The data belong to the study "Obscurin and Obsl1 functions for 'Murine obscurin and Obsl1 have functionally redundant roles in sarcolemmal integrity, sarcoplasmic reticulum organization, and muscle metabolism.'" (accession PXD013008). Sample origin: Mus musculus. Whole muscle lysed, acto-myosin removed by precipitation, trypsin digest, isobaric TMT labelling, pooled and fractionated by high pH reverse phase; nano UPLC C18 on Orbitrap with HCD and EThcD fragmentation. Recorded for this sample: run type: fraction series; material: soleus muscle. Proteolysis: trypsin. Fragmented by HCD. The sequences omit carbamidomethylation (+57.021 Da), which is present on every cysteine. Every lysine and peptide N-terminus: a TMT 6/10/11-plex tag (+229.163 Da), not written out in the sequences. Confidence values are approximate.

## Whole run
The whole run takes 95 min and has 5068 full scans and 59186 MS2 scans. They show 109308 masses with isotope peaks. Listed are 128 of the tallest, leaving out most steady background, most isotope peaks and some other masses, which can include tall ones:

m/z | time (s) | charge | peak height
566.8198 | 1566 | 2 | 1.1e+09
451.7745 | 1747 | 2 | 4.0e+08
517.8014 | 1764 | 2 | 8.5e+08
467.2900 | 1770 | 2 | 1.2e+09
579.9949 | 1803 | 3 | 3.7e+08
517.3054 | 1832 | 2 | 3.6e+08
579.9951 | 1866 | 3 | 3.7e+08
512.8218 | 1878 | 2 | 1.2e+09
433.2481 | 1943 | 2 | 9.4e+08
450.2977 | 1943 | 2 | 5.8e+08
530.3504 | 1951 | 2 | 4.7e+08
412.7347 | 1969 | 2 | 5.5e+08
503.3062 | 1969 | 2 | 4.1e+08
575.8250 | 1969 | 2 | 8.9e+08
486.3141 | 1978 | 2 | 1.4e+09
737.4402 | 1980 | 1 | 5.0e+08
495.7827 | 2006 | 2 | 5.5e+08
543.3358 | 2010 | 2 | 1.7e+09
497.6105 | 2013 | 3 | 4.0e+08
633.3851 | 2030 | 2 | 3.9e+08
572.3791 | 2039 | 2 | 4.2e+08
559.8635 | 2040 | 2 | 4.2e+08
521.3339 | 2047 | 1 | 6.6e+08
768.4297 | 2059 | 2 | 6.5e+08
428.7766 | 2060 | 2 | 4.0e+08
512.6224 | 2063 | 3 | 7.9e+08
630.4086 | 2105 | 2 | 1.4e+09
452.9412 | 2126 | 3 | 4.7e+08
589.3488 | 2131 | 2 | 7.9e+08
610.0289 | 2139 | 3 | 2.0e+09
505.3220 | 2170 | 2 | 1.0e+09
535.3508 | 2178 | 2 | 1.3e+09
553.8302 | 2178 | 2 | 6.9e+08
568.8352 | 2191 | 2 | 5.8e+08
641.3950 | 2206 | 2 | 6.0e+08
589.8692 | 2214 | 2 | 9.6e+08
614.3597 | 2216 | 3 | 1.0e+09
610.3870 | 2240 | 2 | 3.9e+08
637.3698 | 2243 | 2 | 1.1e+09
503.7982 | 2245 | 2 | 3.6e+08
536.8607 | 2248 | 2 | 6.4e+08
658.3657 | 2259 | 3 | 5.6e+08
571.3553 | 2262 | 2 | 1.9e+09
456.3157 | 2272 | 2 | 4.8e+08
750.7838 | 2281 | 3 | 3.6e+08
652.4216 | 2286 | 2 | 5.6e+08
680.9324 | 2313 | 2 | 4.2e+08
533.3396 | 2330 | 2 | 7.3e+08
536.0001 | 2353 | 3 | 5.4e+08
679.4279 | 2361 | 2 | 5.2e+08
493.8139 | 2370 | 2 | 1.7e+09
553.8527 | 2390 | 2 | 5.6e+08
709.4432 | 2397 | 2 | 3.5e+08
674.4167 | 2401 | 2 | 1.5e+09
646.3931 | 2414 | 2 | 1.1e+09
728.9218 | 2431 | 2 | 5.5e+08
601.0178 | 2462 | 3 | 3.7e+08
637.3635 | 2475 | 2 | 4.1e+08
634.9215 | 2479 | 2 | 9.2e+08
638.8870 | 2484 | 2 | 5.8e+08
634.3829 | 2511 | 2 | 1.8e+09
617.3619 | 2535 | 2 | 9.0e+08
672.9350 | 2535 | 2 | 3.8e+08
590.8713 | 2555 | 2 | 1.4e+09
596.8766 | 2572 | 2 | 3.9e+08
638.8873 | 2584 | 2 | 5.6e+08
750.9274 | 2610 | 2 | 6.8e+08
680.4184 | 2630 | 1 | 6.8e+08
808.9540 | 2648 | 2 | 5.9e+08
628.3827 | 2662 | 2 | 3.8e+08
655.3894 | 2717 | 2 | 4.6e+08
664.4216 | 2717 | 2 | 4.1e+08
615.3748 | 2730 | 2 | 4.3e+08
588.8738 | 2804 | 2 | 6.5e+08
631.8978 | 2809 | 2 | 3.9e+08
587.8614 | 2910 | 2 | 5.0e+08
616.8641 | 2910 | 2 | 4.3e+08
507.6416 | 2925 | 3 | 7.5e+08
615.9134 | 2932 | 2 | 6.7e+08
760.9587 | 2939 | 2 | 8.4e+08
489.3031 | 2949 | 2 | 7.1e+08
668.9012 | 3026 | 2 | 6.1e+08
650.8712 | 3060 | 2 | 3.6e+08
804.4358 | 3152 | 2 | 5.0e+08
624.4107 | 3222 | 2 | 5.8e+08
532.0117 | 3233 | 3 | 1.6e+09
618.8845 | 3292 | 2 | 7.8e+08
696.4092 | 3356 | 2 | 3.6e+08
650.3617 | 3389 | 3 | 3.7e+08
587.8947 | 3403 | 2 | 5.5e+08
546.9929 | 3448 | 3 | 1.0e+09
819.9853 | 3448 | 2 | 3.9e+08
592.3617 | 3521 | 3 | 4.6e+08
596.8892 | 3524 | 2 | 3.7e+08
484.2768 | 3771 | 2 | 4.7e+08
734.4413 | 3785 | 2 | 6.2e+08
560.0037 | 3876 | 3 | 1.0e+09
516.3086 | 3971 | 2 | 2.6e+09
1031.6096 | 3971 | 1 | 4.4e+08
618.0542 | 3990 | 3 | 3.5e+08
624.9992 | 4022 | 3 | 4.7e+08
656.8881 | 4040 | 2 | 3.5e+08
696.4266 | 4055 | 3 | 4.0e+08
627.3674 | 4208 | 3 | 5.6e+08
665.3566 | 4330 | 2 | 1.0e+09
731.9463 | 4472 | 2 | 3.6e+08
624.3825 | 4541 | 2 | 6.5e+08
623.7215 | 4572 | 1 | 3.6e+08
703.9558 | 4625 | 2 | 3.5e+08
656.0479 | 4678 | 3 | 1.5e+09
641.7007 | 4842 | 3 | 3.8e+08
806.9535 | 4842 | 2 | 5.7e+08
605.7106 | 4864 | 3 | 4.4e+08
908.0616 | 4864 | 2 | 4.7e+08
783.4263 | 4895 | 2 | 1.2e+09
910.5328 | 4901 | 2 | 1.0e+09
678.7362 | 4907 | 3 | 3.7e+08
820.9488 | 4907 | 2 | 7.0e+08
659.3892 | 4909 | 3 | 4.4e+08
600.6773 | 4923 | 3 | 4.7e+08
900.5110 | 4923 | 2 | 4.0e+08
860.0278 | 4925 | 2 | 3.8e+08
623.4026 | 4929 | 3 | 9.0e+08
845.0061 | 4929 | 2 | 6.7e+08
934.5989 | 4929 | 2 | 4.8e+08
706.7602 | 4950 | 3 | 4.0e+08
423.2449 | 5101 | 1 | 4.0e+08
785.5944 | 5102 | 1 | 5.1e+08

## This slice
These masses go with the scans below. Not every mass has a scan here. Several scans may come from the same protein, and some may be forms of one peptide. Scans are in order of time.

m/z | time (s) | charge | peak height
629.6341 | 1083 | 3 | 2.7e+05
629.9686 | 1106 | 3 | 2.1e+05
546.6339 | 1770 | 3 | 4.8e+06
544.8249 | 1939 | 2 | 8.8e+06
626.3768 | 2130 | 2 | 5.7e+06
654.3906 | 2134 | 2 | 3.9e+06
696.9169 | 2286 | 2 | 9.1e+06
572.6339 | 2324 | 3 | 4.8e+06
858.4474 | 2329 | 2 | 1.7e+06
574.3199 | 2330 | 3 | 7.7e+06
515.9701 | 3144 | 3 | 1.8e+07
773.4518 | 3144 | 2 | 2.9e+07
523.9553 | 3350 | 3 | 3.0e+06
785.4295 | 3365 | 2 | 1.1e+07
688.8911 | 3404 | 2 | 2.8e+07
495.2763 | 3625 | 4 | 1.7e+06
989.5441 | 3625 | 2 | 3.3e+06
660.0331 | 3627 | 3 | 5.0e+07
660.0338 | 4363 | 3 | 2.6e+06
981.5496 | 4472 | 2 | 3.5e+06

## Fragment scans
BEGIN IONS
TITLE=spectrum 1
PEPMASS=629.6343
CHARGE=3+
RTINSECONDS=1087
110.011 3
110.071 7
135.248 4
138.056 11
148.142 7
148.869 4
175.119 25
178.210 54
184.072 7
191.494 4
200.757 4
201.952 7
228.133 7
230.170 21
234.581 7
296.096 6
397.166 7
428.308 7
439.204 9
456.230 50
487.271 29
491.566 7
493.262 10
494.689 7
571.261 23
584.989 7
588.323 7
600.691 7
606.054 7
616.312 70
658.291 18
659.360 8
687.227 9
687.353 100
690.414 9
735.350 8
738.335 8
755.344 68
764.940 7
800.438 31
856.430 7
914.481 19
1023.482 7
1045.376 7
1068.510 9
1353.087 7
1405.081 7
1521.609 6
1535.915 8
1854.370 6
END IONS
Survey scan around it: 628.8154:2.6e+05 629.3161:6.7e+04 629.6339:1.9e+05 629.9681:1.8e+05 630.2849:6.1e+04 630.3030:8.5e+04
Rank 1: AADEALNAM[Oxidation]PSN[Deamidated]GSHR - 99%
Protein: Stromal interaction molecule 1 (Stim1, P70302)
Ion assignments:
110.071: H immonium
175.119: y1
228.133: internal LN
230.170: whole tag
439.204: y4-NH3
456.230: y4
487.271: b3
571.261: y5
588.323: a4
616.312: b4
658.291: y6
659.360: a5
687.353: b5
755.344: y7
800.438: b6
914.481: b7

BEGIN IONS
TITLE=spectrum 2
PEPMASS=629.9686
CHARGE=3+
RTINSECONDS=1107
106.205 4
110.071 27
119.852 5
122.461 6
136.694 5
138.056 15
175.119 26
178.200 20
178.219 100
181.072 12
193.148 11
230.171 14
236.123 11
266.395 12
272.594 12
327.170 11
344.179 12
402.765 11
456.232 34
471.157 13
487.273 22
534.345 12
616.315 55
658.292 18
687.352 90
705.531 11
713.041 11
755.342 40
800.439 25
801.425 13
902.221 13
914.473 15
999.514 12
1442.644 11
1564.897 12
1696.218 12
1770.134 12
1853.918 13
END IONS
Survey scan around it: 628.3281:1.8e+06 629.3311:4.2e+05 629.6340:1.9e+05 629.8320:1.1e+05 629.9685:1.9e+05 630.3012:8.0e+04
Rank 1: AADEALNAM[Oxidation]PSN[Deamidated]GSHR picked at isotope +1 - 75%; none of these - 25%
Protein: Stromal interaction molecule 1 (Stim1, P70302), if the peptide is right
Ion assignments:
110.071: H immonium
175.119: y1
230.171: whole tag
456.232: y4
487.273: b3
616.315: b4
658.292: y6
687.352: b5
755.342: y7
800.439: b6
914.473: b7

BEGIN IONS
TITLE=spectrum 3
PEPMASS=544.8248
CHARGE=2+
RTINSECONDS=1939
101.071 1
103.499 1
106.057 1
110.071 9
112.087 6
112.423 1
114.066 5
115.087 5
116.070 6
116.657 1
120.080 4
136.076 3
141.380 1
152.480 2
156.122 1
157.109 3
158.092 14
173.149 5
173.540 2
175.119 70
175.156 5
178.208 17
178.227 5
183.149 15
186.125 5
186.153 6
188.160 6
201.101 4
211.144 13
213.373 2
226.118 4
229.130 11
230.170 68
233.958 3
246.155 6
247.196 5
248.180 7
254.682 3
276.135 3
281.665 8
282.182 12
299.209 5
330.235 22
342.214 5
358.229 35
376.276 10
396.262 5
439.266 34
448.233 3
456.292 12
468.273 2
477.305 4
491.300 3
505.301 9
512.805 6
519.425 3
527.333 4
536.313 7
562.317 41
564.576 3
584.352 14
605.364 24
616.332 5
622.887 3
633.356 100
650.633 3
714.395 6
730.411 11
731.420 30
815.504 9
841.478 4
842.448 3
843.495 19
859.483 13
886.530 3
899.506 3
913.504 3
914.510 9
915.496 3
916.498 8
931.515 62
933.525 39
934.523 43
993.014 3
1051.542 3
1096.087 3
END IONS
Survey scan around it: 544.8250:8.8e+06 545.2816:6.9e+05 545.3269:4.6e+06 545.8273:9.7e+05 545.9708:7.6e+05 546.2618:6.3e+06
Rank 1: QFGAPLAR - 99%
Protein: Isobutyryl-CoA dehydrogenase, mitochondrial (Acad8, Q9D7B6)
Ion assignments:
101.071: Q immonium
112.087: R-NH3 immonium
120.080: F immonium
157.109: y1-H2O
158.092: y1-NH3
175.119: y1
183.149: internal PL-CO
211.144: internal PL
226.118: internal GAP
229.130: y2-NH3
230.170: whole tag
246.155: y2
276.135: internal FGA
282.182: internal APL
330.235: a1
342.214: y3-NH3
358.229: b1
439.266: y4-NH3
456.292: y4
477.305: a2
505.301: b2
527.333: y5
536.313: parent-NH3(2+)
562.317: b3
584.352: y6
605.364: a4
616.332: b4-NH3
633.356: b4
714.395: y7-NH3
730.411: b5
731.420: y7
843.495: b6

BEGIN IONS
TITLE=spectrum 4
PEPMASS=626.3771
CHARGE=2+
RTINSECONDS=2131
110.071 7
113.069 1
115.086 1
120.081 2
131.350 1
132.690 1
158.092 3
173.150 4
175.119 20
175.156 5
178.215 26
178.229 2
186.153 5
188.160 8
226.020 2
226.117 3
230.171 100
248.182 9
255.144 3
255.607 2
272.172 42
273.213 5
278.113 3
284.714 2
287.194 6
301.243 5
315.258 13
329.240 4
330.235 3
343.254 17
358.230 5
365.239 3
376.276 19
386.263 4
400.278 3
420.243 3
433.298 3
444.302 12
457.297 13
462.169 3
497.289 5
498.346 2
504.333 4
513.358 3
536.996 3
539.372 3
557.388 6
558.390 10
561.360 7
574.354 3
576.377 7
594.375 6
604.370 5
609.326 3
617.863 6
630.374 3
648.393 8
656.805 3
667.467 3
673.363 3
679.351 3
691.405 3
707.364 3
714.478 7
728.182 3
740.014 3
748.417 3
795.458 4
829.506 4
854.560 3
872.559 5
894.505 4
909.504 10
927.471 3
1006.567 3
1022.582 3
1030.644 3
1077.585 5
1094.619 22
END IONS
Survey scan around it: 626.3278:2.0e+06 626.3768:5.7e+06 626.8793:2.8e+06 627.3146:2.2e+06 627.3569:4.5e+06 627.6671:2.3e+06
Rank 1: LNFSGQK - 99%
Protein: WD repeat domain phosphoinositide-interacting protein 1 (Wipi1, Q8R3E3)
Ion assignments:
120.081: F immonium
230.171: whole tag
315.258: a1
343.254: b1
376.276: y1
457.297: b2
504.333: y2
561.360: y3
576.377: a3
604.370: b3
617.863: parent-NH3(2+)
630.374: y4-H2O
648.393: y4
691.405: b4
748.417: b5
795.458: y5
909.504: y6

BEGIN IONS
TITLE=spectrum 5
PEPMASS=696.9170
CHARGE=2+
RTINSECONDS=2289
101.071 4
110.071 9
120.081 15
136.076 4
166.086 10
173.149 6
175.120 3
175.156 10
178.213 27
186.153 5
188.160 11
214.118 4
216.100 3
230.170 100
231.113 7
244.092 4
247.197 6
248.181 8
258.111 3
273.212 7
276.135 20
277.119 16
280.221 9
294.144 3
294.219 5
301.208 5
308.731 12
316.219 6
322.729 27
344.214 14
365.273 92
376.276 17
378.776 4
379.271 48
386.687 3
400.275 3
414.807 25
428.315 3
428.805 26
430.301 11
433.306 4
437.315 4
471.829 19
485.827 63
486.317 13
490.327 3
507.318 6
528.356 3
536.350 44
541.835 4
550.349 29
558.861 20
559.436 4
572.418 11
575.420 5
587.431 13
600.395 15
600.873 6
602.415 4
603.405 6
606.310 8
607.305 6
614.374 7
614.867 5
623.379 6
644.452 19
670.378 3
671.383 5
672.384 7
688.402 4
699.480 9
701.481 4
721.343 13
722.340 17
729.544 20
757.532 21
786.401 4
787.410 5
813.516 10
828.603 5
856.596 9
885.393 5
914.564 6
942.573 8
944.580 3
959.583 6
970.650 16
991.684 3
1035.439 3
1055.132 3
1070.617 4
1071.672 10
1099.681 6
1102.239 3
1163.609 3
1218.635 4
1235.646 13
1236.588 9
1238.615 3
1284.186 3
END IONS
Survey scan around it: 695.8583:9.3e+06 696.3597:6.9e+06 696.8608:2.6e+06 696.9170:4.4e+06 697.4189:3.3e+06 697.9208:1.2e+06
Rank 1: KGIVNEQF - 99%
Protein: Very long-chain specific acyl-CoA dehydrogenase, mitochondrial (Acadvl, P50544)
Ion assignments:
101.071: Q immonium
120.081: F immonium
166.086: y1
230.170: whole tag
276.135: y2-H2O
277.119: y2-NH3
294.144: y2
428.805: b4(2+)
485.827: b5(2+)
541.835: b6-NH3(2+)
550.349: b6(2+)
559.436: a1
587.431: b1
614.374: b7(2+)
644.452: b2
688.402: parent-NH3(2+)
729.544: a3
757.532: b3
828.603: a4
856.596: b4
970.650: b5
1099.681: b6

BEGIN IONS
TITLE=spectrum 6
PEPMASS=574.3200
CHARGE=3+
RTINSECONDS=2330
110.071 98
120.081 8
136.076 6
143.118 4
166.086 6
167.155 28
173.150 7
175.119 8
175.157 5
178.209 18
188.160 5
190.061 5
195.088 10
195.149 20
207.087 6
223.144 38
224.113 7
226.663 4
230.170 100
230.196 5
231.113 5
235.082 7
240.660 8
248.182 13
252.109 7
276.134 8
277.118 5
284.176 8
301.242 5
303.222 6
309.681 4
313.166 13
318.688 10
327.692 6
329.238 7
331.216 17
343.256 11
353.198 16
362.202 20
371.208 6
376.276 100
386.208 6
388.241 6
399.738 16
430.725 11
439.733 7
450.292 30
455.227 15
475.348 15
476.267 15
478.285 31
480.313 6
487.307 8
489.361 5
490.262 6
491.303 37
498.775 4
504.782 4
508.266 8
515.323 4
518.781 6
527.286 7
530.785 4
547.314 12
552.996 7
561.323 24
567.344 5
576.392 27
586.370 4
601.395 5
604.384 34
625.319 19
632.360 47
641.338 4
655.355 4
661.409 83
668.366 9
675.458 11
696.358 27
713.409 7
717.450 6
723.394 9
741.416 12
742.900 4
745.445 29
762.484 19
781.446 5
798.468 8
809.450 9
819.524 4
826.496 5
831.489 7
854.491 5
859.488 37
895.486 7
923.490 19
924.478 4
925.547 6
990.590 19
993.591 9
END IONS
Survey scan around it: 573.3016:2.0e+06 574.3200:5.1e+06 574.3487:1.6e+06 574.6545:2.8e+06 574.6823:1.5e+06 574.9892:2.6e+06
Rank 1: TFM[Oxidation]ALNHGLDK - 99%
Protein: Stromal interaction molecule 1 (Stim1, P70302)
Ion assignments:
110.071: H immonium
120.081: F immonium
230.170: whole tag
303.222: a1
331.216: b1
376.276: y1
399.738: y5(2+)
450.292: a2
478.285: b2
491.303: y2
504.782: y7-NH3(2+)
530.785: b7(2+)
561.323: b3-CH4SO
586.370: y3-H2O
604.384: y3
625.319: b3
632.360: b4-CH4SO
661.409: y4
668.366: a4
696.358: b4
745.445: b5-CH4SO
781.446: y5-NH3
798.468: y5
809.450: b5
859.488: b6-CH4SO
895.486: y6-NH3
923.490: b6

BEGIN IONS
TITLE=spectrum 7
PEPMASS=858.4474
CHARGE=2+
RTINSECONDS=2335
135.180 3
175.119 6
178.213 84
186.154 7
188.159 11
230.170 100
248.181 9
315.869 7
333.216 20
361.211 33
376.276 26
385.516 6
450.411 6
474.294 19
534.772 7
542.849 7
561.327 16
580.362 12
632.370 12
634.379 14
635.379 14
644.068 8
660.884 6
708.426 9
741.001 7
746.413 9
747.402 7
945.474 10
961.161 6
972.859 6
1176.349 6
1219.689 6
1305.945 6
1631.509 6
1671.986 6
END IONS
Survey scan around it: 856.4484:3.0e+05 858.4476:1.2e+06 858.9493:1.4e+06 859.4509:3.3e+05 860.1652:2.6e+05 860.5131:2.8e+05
Rank 1: MLSANM[Oxidation]DQGFK - 99%
Protein: Very long-chain specific acyl-CoA dehydrogenase, mitochondrial (Acadvl, P50544)
Ion assignments:
230.170: whole tag
333.216: a1
361.211: b1
376.276: y1
474.294: b2
561.327: b3
580.362: y3
632.370: b4
708.426: y4
746.413: b5

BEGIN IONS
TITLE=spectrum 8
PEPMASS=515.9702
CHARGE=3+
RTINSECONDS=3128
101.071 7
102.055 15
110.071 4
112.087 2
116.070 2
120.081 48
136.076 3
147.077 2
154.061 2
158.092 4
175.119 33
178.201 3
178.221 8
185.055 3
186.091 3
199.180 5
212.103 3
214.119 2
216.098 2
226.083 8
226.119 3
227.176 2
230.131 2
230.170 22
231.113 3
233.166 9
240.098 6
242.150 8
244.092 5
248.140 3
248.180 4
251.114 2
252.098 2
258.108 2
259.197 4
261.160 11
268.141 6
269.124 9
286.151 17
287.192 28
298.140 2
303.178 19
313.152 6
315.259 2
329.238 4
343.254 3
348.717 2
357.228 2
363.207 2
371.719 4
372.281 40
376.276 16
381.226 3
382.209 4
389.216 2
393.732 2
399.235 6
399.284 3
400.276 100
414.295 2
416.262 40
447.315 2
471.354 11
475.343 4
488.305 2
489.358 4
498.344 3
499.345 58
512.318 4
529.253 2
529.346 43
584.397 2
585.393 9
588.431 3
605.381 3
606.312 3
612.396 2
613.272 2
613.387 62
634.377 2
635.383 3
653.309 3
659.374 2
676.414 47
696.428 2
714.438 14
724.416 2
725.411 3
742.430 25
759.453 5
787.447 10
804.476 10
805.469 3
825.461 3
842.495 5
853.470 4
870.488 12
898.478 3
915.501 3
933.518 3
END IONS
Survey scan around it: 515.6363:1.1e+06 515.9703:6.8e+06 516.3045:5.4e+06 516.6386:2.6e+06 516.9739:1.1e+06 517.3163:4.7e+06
Rank 1: GIVNEQFLLQR - 99%
Protein: Very long-chain specific acyl-CoA dehydrogenase, mitochondrial (Acadvl, P50544)
Ion assignments:
101.071: Q immonium
102.055: E immonium
112.087: R-NH3 immonium
120.081: F immonium
158.092: y1-NH3
175.119: y1
199.180: internal LL-CO
214.119: internal VN
216.098: internal NE-CO
226.083: internal NE-H2O
227.176: internal LL
230.170: whole tag
233.166: internal FL-CO
240.098: internal EQ-H2O
242.150: internal LQ
244.092: internal NE
258.108: internal EQ
259.197: a1
261.160: internal FL
286.151: y2-NH3
287.192: b1
303.178: y2
372.281: a2
389.216: internal QFL
399.235: y3-NH3
400.276: b2
416.262: y3
471.354: a3
499.345: b3
512.318: y4-NH3
529.346: y4
585.393: a4
613.387: b4
676.414: y5
714.438: a5
724.416: b5-H2O
725.411: b5-NH3
742.430: b5
787.447: y6-NH3
804.476: y6
842.495: a6
853.470: b6-NH3
870.488: b6
915.501: y7-H2O
933.518: y7

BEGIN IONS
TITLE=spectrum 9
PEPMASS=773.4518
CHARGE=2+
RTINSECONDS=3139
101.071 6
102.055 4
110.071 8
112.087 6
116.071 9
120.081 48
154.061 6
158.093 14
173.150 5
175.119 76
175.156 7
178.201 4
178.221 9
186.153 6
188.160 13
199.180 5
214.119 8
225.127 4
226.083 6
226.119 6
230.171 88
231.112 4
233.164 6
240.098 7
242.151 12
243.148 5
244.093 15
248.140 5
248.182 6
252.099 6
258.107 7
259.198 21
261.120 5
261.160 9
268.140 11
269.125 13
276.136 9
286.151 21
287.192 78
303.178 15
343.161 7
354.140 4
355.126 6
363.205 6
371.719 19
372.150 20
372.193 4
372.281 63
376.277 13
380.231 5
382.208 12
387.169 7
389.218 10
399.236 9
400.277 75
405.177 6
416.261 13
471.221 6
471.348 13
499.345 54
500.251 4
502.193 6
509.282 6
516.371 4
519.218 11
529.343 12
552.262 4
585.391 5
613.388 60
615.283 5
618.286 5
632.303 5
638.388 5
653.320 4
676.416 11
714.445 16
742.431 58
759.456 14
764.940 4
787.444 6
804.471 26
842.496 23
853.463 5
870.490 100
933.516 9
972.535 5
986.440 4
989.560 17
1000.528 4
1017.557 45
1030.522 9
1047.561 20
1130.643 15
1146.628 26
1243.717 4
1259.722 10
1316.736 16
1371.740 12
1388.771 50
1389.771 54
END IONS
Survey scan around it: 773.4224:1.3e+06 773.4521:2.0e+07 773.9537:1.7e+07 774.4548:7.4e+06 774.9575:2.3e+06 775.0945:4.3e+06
Same neutral mass as scan 8, in a different charge state and at about the same time. The peaks in common include scan 8's b6, y1, y2, y3, y4, y5, y6 and y7.
Rank 1: GIVNEQFLLQR - 99%
Protein: Very long-chain specific acyl-CoA dehydrogenase, mitochondrial (Acadvl, P50544)
Ion assignments:
101.071: Q immonium
102.055: E immonium
112.087: R-NH3 immonium
120.081: F immonium
158.093: y1-NH3
175.119: y1
214.119: internal VN
226.083: internal NE-H2O
230.171: whole tag
233.164: internal FL-CO
240.098: internal EQ-H2O
242.151: internal LQ
244.093: internal NE
248.140: internal QF-CO
258.107: internal EQ
259.198: a1
261.160: internal FL
276.136: internal QF
286.151: y2-NH3
287.192: b1
303.178: y2
343.161: internal VNE
354.140: internal NEQ-H2O
372.150: internal NEQ
372.281: a2
387.169: internal EQF-H2O
389.218: internal QFL
399.236: y3-NH3
400.277: b2
405.177: internal EQF
416.261: y3
471.221: internal VNEQ
471.348: a3
499.345: b3
519.218: internal NEQF
529.343: y4
585.391: a4
613.388: b4
676.416: y5
742.431: b5
764.940: parent-NH3(2+)
787.444: y6-NH3
804.471: y6
842.496: a6
853.463: b6-NH3
870.490: b6
933.516: y7
989.560: a7
1000.528: b7-NH3
1017.557: b7
1047.561: y8
1130.643: b8
1146.628: y9
1243.717: b9
1259.722: y10

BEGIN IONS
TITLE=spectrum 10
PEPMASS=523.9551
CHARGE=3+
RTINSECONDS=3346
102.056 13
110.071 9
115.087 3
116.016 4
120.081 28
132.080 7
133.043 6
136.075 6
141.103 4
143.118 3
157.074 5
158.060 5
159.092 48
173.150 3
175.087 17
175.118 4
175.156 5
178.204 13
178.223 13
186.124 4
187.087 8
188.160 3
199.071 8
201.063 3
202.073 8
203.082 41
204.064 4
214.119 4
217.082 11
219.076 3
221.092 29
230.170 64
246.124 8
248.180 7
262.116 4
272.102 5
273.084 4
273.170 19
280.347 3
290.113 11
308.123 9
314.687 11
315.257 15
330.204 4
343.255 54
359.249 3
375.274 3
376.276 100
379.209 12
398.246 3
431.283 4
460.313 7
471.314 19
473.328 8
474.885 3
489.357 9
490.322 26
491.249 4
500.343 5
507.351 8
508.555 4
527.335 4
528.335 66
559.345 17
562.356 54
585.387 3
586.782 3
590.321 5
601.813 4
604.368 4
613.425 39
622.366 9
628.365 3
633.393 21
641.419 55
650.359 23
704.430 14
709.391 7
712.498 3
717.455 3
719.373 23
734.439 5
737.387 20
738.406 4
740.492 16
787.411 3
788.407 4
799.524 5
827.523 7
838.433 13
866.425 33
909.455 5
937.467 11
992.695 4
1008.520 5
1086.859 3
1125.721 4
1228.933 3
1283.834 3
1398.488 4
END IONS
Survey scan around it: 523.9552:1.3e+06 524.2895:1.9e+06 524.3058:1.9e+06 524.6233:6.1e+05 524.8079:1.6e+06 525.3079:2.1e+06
Rank 1: IFCSEAAWK - 99%
Protein: Very long-chain specific acyl-CoA dehydrogenase, mitochondrial (Acadvl, P50544)
Ion assignments:
102.056: E immonium
120.081: F immonium
133.043: C(cam) immonium
159.092: W immonium
230.170: whole tag
273.170: y2-NH3(2+)
315.257: a1
343.255: b1
359.249: y1-NH3
376.276: y1
490.322: b2
562.356: y2
622.366: a3
633.393: y3
650.359: b3
704.430: y4
709.391: a4
719.373: b4-H2O
737.387: b4
838.433: a5
866.425: b5
937.467: b6

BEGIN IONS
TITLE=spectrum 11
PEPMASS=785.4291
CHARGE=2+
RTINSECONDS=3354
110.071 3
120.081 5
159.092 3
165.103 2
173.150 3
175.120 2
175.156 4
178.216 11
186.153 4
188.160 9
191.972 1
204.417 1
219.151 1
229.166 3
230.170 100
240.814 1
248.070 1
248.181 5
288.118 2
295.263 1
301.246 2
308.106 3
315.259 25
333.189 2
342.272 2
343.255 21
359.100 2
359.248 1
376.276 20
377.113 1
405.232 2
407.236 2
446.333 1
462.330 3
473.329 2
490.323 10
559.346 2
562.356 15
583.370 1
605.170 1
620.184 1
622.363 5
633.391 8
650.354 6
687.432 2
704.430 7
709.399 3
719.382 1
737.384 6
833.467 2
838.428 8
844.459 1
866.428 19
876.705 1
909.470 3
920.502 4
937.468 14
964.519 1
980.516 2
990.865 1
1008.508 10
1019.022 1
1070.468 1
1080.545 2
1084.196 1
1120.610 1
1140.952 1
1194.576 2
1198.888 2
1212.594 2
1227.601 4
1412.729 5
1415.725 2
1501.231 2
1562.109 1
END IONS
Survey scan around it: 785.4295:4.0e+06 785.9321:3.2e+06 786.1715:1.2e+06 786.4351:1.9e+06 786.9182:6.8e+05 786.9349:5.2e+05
Same neutral mass as scan 10, in a different charge state and at about the same time. The peaks in common include scan 10's b3, b4, b5, b6, y1, y2, y3 and y4.
Rank 1: IFCSEAAWK - 99%
Protein: Very long-chain specific acyl-CoA dehydrogenase, mitochondrial (Acadvl, P50544)
Ion assignments:
120.081: F immonium
159.092: W immonium
230.170: whole tag
248.070: internal CS
288.118: internal SEA
308.106: internal FC
315.259: a1
343.255: b1
359.100: internal CSE-H2O
359.248: y1-NH3
376.276: y1
377.113: internal CSE
462.330: a2
490.323: b2
562.356: y2
622.363: a3
633.391: y3
650.354: b3
704.430: y4
719.382: b4-H2O
737.384: b4
833.467: y5
838.428: a5
866.428: b5
909.470: a6
920.502: y6
937.468: b6
1008.508: b7
1080.545: y7
1194.576: b8
1227.601: y8

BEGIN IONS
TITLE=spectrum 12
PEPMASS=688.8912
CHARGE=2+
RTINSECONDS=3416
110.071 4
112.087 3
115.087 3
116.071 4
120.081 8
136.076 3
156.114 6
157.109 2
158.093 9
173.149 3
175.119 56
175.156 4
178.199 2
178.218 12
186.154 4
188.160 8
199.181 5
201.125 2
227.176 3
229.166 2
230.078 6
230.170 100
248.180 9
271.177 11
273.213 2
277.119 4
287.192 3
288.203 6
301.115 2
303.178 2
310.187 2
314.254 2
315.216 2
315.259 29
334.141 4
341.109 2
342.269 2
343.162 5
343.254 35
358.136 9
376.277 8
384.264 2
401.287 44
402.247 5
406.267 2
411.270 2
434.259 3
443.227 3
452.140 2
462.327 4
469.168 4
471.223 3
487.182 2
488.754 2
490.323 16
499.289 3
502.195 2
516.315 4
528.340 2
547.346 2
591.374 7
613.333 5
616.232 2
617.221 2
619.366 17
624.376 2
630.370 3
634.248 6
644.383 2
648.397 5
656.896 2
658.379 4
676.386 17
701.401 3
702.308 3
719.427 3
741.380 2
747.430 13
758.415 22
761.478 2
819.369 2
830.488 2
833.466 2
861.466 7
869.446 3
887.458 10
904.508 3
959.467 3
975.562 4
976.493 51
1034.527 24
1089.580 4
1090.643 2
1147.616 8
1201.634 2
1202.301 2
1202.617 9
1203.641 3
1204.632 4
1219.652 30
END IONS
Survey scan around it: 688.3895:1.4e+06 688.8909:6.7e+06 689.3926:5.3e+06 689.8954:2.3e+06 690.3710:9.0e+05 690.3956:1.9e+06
Rank 1: IFEGANDILR - 99%
Protein: Very long-chain specific acyl-CoA dehydrogenase, mitochondrial (Acadvl, P50544)
Ion assignments:
112.087: R-NH3 immonium
120.081: F immonium
157.109: y1-H2O
158.093: y1-NH3
175.119: y1
199.181: internal IL-CO
227.176: internal IL
230.078: internal ND
230.170: whole tag
271.177: y2-NH3
277.119: internal FE
288.203: y2
301.115: internal AND
315.259: a1
334.141: internal FEG
343.162: internal NDI
343.254: b1
358.136: internal GAND
384.264: y3-NH3
401.287: y3
462.327: a2
490.323: b2
499.289: y4-NH3
516.315: y4
591.374: a3
613.333: y5-NH3
619.366: b3
648.397: a4
658.379: b4-H2O
676.386: b4
701.401: y6
719.427: a5
747.430: b5
758.415: y7
861.466: b6
869.446: y8-H2O
887.458: y8
959.467: b7-NH3
976.493: b7
1034.527: y9
1089.580: b8

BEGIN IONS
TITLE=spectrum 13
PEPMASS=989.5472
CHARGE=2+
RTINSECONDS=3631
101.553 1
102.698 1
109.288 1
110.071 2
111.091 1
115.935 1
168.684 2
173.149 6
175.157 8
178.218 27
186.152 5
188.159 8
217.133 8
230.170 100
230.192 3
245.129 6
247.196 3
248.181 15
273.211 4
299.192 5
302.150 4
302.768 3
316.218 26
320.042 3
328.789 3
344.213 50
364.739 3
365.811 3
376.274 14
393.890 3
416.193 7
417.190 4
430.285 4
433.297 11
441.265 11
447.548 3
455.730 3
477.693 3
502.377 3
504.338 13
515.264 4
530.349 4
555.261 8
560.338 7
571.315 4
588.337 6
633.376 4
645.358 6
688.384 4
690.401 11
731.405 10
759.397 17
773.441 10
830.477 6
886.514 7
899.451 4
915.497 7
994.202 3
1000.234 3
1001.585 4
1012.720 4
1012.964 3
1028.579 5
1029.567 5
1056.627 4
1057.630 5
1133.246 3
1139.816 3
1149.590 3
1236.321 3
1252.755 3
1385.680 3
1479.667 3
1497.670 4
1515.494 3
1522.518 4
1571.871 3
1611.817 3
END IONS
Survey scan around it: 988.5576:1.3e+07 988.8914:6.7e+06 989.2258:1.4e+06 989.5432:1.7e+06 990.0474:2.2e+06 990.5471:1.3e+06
Rank 1: NPFGNVGLLM[Oxidation]GEAGK - 99%
Protein: Very long-chain specific acyl-CoA dehydrogenase, mitochondrial (Acadvl, P50544)
Ion assignments:
230.170: whole tag
302.150: internal PFG
316.218: a1
344.213: b1
376.274: y1
416.193: internal PFGN
433.297: y2
441.265: b2
504.338: y3
515.264: internal PFGNV
560.338: a3
571.315: b3-NH3
588.337: b3
633.376: y4
645.358: b4
690.401: y5
731.405: a5
759.397: b5
773.441: y6-CH4SO
915.497: b7
1028.579: b8
1056.627: y9-CH4SO

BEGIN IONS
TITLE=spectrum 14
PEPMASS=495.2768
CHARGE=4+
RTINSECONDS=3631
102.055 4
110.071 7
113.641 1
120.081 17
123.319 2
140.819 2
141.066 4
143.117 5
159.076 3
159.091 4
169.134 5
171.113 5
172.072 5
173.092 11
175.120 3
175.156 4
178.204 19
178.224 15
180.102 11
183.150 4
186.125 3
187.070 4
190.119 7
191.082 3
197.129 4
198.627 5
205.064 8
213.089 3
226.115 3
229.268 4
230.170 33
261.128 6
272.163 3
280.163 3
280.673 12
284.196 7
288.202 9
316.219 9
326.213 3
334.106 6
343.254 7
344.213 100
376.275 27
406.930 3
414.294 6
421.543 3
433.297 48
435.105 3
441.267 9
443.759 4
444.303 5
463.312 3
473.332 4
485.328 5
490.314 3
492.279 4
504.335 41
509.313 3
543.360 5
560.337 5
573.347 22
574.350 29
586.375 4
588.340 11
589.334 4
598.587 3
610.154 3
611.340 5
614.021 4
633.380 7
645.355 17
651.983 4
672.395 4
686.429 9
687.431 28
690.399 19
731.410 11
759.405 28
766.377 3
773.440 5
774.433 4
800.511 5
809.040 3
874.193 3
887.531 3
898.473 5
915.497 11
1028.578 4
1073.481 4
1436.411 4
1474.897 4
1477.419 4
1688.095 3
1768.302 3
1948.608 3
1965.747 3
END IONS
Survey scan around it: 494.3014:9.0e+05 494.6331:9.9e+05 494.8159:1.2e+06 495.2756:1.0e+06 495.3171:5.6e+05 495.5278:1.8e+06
The same neutral mass as scan 13, at another charge and at about the same time. Shared peaks include scan 13's b5, b7, b8, y1, y2, y3, y4 and y5.
Rank 1: NPFGNVGLLM[Oxidation]GEAGK - 99%
Protein: Very long-chain specific acyl-CoA dehydrogenase, mitochondrial (Acadvl, P50544)
Ion assignments:
102.055: E immonium
120.081: F immonium
143.117: internal GL-CO
159.076: internal GE-CO
171.113: internal GL
172.072: internal GN
187.070: internal GE
205.064: internal M[Oxidation]G
230.170: whole tag
261.128: internal LM[Oxidation]
284.196: internal GLL
316.219: a1
334.106: internal M[Oxidation]GE
344.213: b1
376.275: y1
433.297: y2
441.267: b2
504.335: y3
560.337: a3
588.340: b3
633.380: y4
645.355: b4
672.395: y5-H2O
690.399: y5
731.410: a5
759.405: b5
773.440: y6-CH4SO
898.473: b7-NH3
915.497: b7
1028.578: b8

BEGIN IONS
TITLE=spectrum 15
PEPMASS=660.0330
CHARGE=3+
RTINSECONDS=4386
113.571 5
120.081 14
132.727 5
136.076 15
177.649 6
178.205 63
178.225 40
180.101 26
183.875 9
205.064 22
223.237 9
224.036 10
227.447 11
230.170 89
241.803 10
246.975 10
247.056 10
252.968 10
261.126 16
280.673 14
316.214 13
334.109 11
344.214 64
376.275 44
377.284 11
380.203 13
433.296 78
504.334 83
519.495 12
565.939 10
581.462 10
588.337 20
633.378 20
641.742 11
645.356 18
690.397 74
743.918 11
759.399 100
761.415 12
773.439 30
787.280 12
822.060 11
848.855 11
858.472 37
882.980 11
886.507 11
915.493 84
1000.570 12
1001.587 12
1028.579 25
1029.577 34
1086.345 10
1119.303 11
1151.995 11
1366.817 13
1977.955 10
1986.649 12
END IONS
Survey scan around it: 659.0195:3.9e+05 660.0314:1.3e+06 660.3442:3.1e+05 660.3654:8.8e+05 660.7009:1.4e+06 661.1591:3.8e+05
Same neutral mass as scan 14, in a different charge state, but 13 min later. Recurring here: scan 14's b5, b7, b8, y1, y2, y3, y4 and y5.
Rank 1: NPFGNVGLLM[Oxidation]GEAGK - 99%
Protein: Very long-chain specific acyl-CoA dehydrogenase, mitochondrial (Acadvl, P50544)
Ion assignments:
120.081: F immonium
205.064: internal M[Oxidation]G
230.170: whole tag
261.126: internal LM[Oxidation]
316.214: a1
334.109: internal M[Oxidation]GE
344.214: b1
376.275: y1
433.296: y2
504.334: y3
588.337: b3
633.378: y4
645.356: b4
690.397: y5
759.399: b5
773.439: y6-CH4SO
858.472: b6
915.493: b7
1028.579: b8

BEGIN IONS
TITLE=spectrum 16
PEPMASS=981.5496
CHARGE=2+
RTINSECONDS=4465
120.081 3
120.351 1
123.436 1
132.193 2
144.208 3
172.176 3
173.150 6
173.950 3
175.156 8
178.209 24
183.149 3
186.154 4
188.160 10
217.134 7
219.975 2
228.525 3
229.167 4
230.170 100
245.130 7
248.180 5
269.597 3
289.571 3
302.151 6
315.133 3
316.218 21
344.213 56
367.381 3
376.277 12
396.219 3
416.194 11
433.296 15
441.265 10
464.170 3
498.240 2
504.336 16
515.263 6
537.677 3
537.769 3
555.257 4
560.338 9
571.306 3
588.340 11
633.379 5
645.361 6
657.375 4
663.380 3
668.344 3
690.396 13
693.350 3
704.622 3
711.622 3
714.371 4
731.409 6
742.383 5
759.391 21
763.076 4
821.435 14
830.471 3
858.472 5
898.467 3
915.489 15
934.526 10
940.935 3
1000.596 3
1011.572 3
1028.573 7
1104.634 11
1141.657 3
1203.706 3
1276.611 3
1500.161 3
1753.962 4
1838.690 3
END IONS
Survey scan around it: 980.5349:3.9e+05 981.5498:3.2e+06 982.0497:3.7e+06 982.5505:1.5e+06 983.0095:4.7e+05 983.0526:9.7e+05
Compared with scan 15, this peptide measures about 15.99 Da lighter. Recurring here: that scan's b6, b7, b8, y1, y2, y3, y4 and y5.
Rank 1: NPFGNVGLLMGEAGK - 99%
Protein: Very long-chain specific acyl-CoA dehydrogenase, mitochondrial (Acadvl, P50544)
Ion assignments:
120.081: F immonium
217.134: internal PF-CO
230.170: whole tag
245.130: internal PF
302.151: internal PFG
315.133: internal GEAG
316.218: a1
344.213: b1
376.277: y1
416.194: internal PFGN
433.296: y2
441.265: b2
504.336: y3
515.263: internal PFGNV
560.338: a3
571.306: b3-NH3
588.340: b3
633.379: y4
645.361: b4
690.396: y5
731.409: a5
742.383: b5-NH3
759.391: b5
821.435: y6
830.471: a6
858.472: b6
898.467: b7-NH3
915.489: b7
934.526: y7
1028.573: b8
1104.634: y9
1141.657: b9
1203.706: y10

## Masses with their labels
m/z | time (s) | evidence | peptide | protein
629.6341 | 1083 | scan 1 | AADEALNAM[Oxidation]PSN[Deamidated]GSHR | Stim1
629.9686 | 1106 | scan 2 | AADEALNAM[Oxidation]PSN[Deamidated]GSHR picked at isotope +1 (uncertain) | Stim1, if the peptide is right
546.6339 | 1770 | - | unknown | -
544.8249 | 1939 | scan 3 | QFGAPLAR | Acad8
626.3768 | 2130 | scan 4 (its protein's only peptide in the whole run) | LNFSGQK | Wipi1 (rests on one peptide)
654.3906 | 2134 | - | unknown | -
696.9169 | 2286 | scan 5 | KGIVNEQF | Acadvl
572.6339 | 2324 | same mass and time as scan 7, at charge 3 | MLSANM[Oxidation]DQGFK | Acadvl
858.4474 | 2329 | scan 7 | MLSANM[Oxidation]DQGFK | Acadvl
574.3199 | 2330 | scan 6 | TFM[Oxidation]ALNHGLDK | Stim1
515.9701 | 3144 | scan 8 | GIVNEQFLLQR | Acadvl
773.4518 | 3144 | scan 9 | GIVNEQFLLQR | Acadvl
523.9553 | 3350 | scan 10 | IFCSEAAWK | Acadvl
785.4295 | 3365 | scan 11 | IFCSEAAWK | Acadvl
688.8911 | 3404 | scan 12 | IFEGANDILR | Acadvl
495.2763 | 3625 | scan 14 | NPFGNVGLLM[Oxidation]GEAGK | Acadvl
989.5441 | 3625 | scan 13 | NPFGNVGLLM[Oxidation]GEAGK | Acadvl
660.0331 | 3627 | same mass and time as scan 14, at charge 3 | NPFGNVGLLM[Oxidation]GEAGK | Acadvl
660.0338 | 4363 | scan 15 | NPFGNVGLLM[Oxidation]GEAGK | Acadvl
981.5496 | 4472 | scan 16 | NPFGNVGLLMGEAGK | Acadvl

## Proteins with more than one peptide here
- Scans 1 and 6: 2 peptides of Stromal interaction molecule 1 (Stim1, P70302). These scans cover residues 543-558 and 582-592 of its 685 residues. Scan 2 may belong here too.
- Scans 5, 7, 8, 9, 10, 11, 12, 13, 14, 15 and 16: 6 peptides of Very long-chain specific acyl-CoA dehydrogenase, mitochondrial (Acadvl, P50544). These scans cover residues 400-410, 421-429, 461-470, 494-508 and 557-568 of its 656 residues.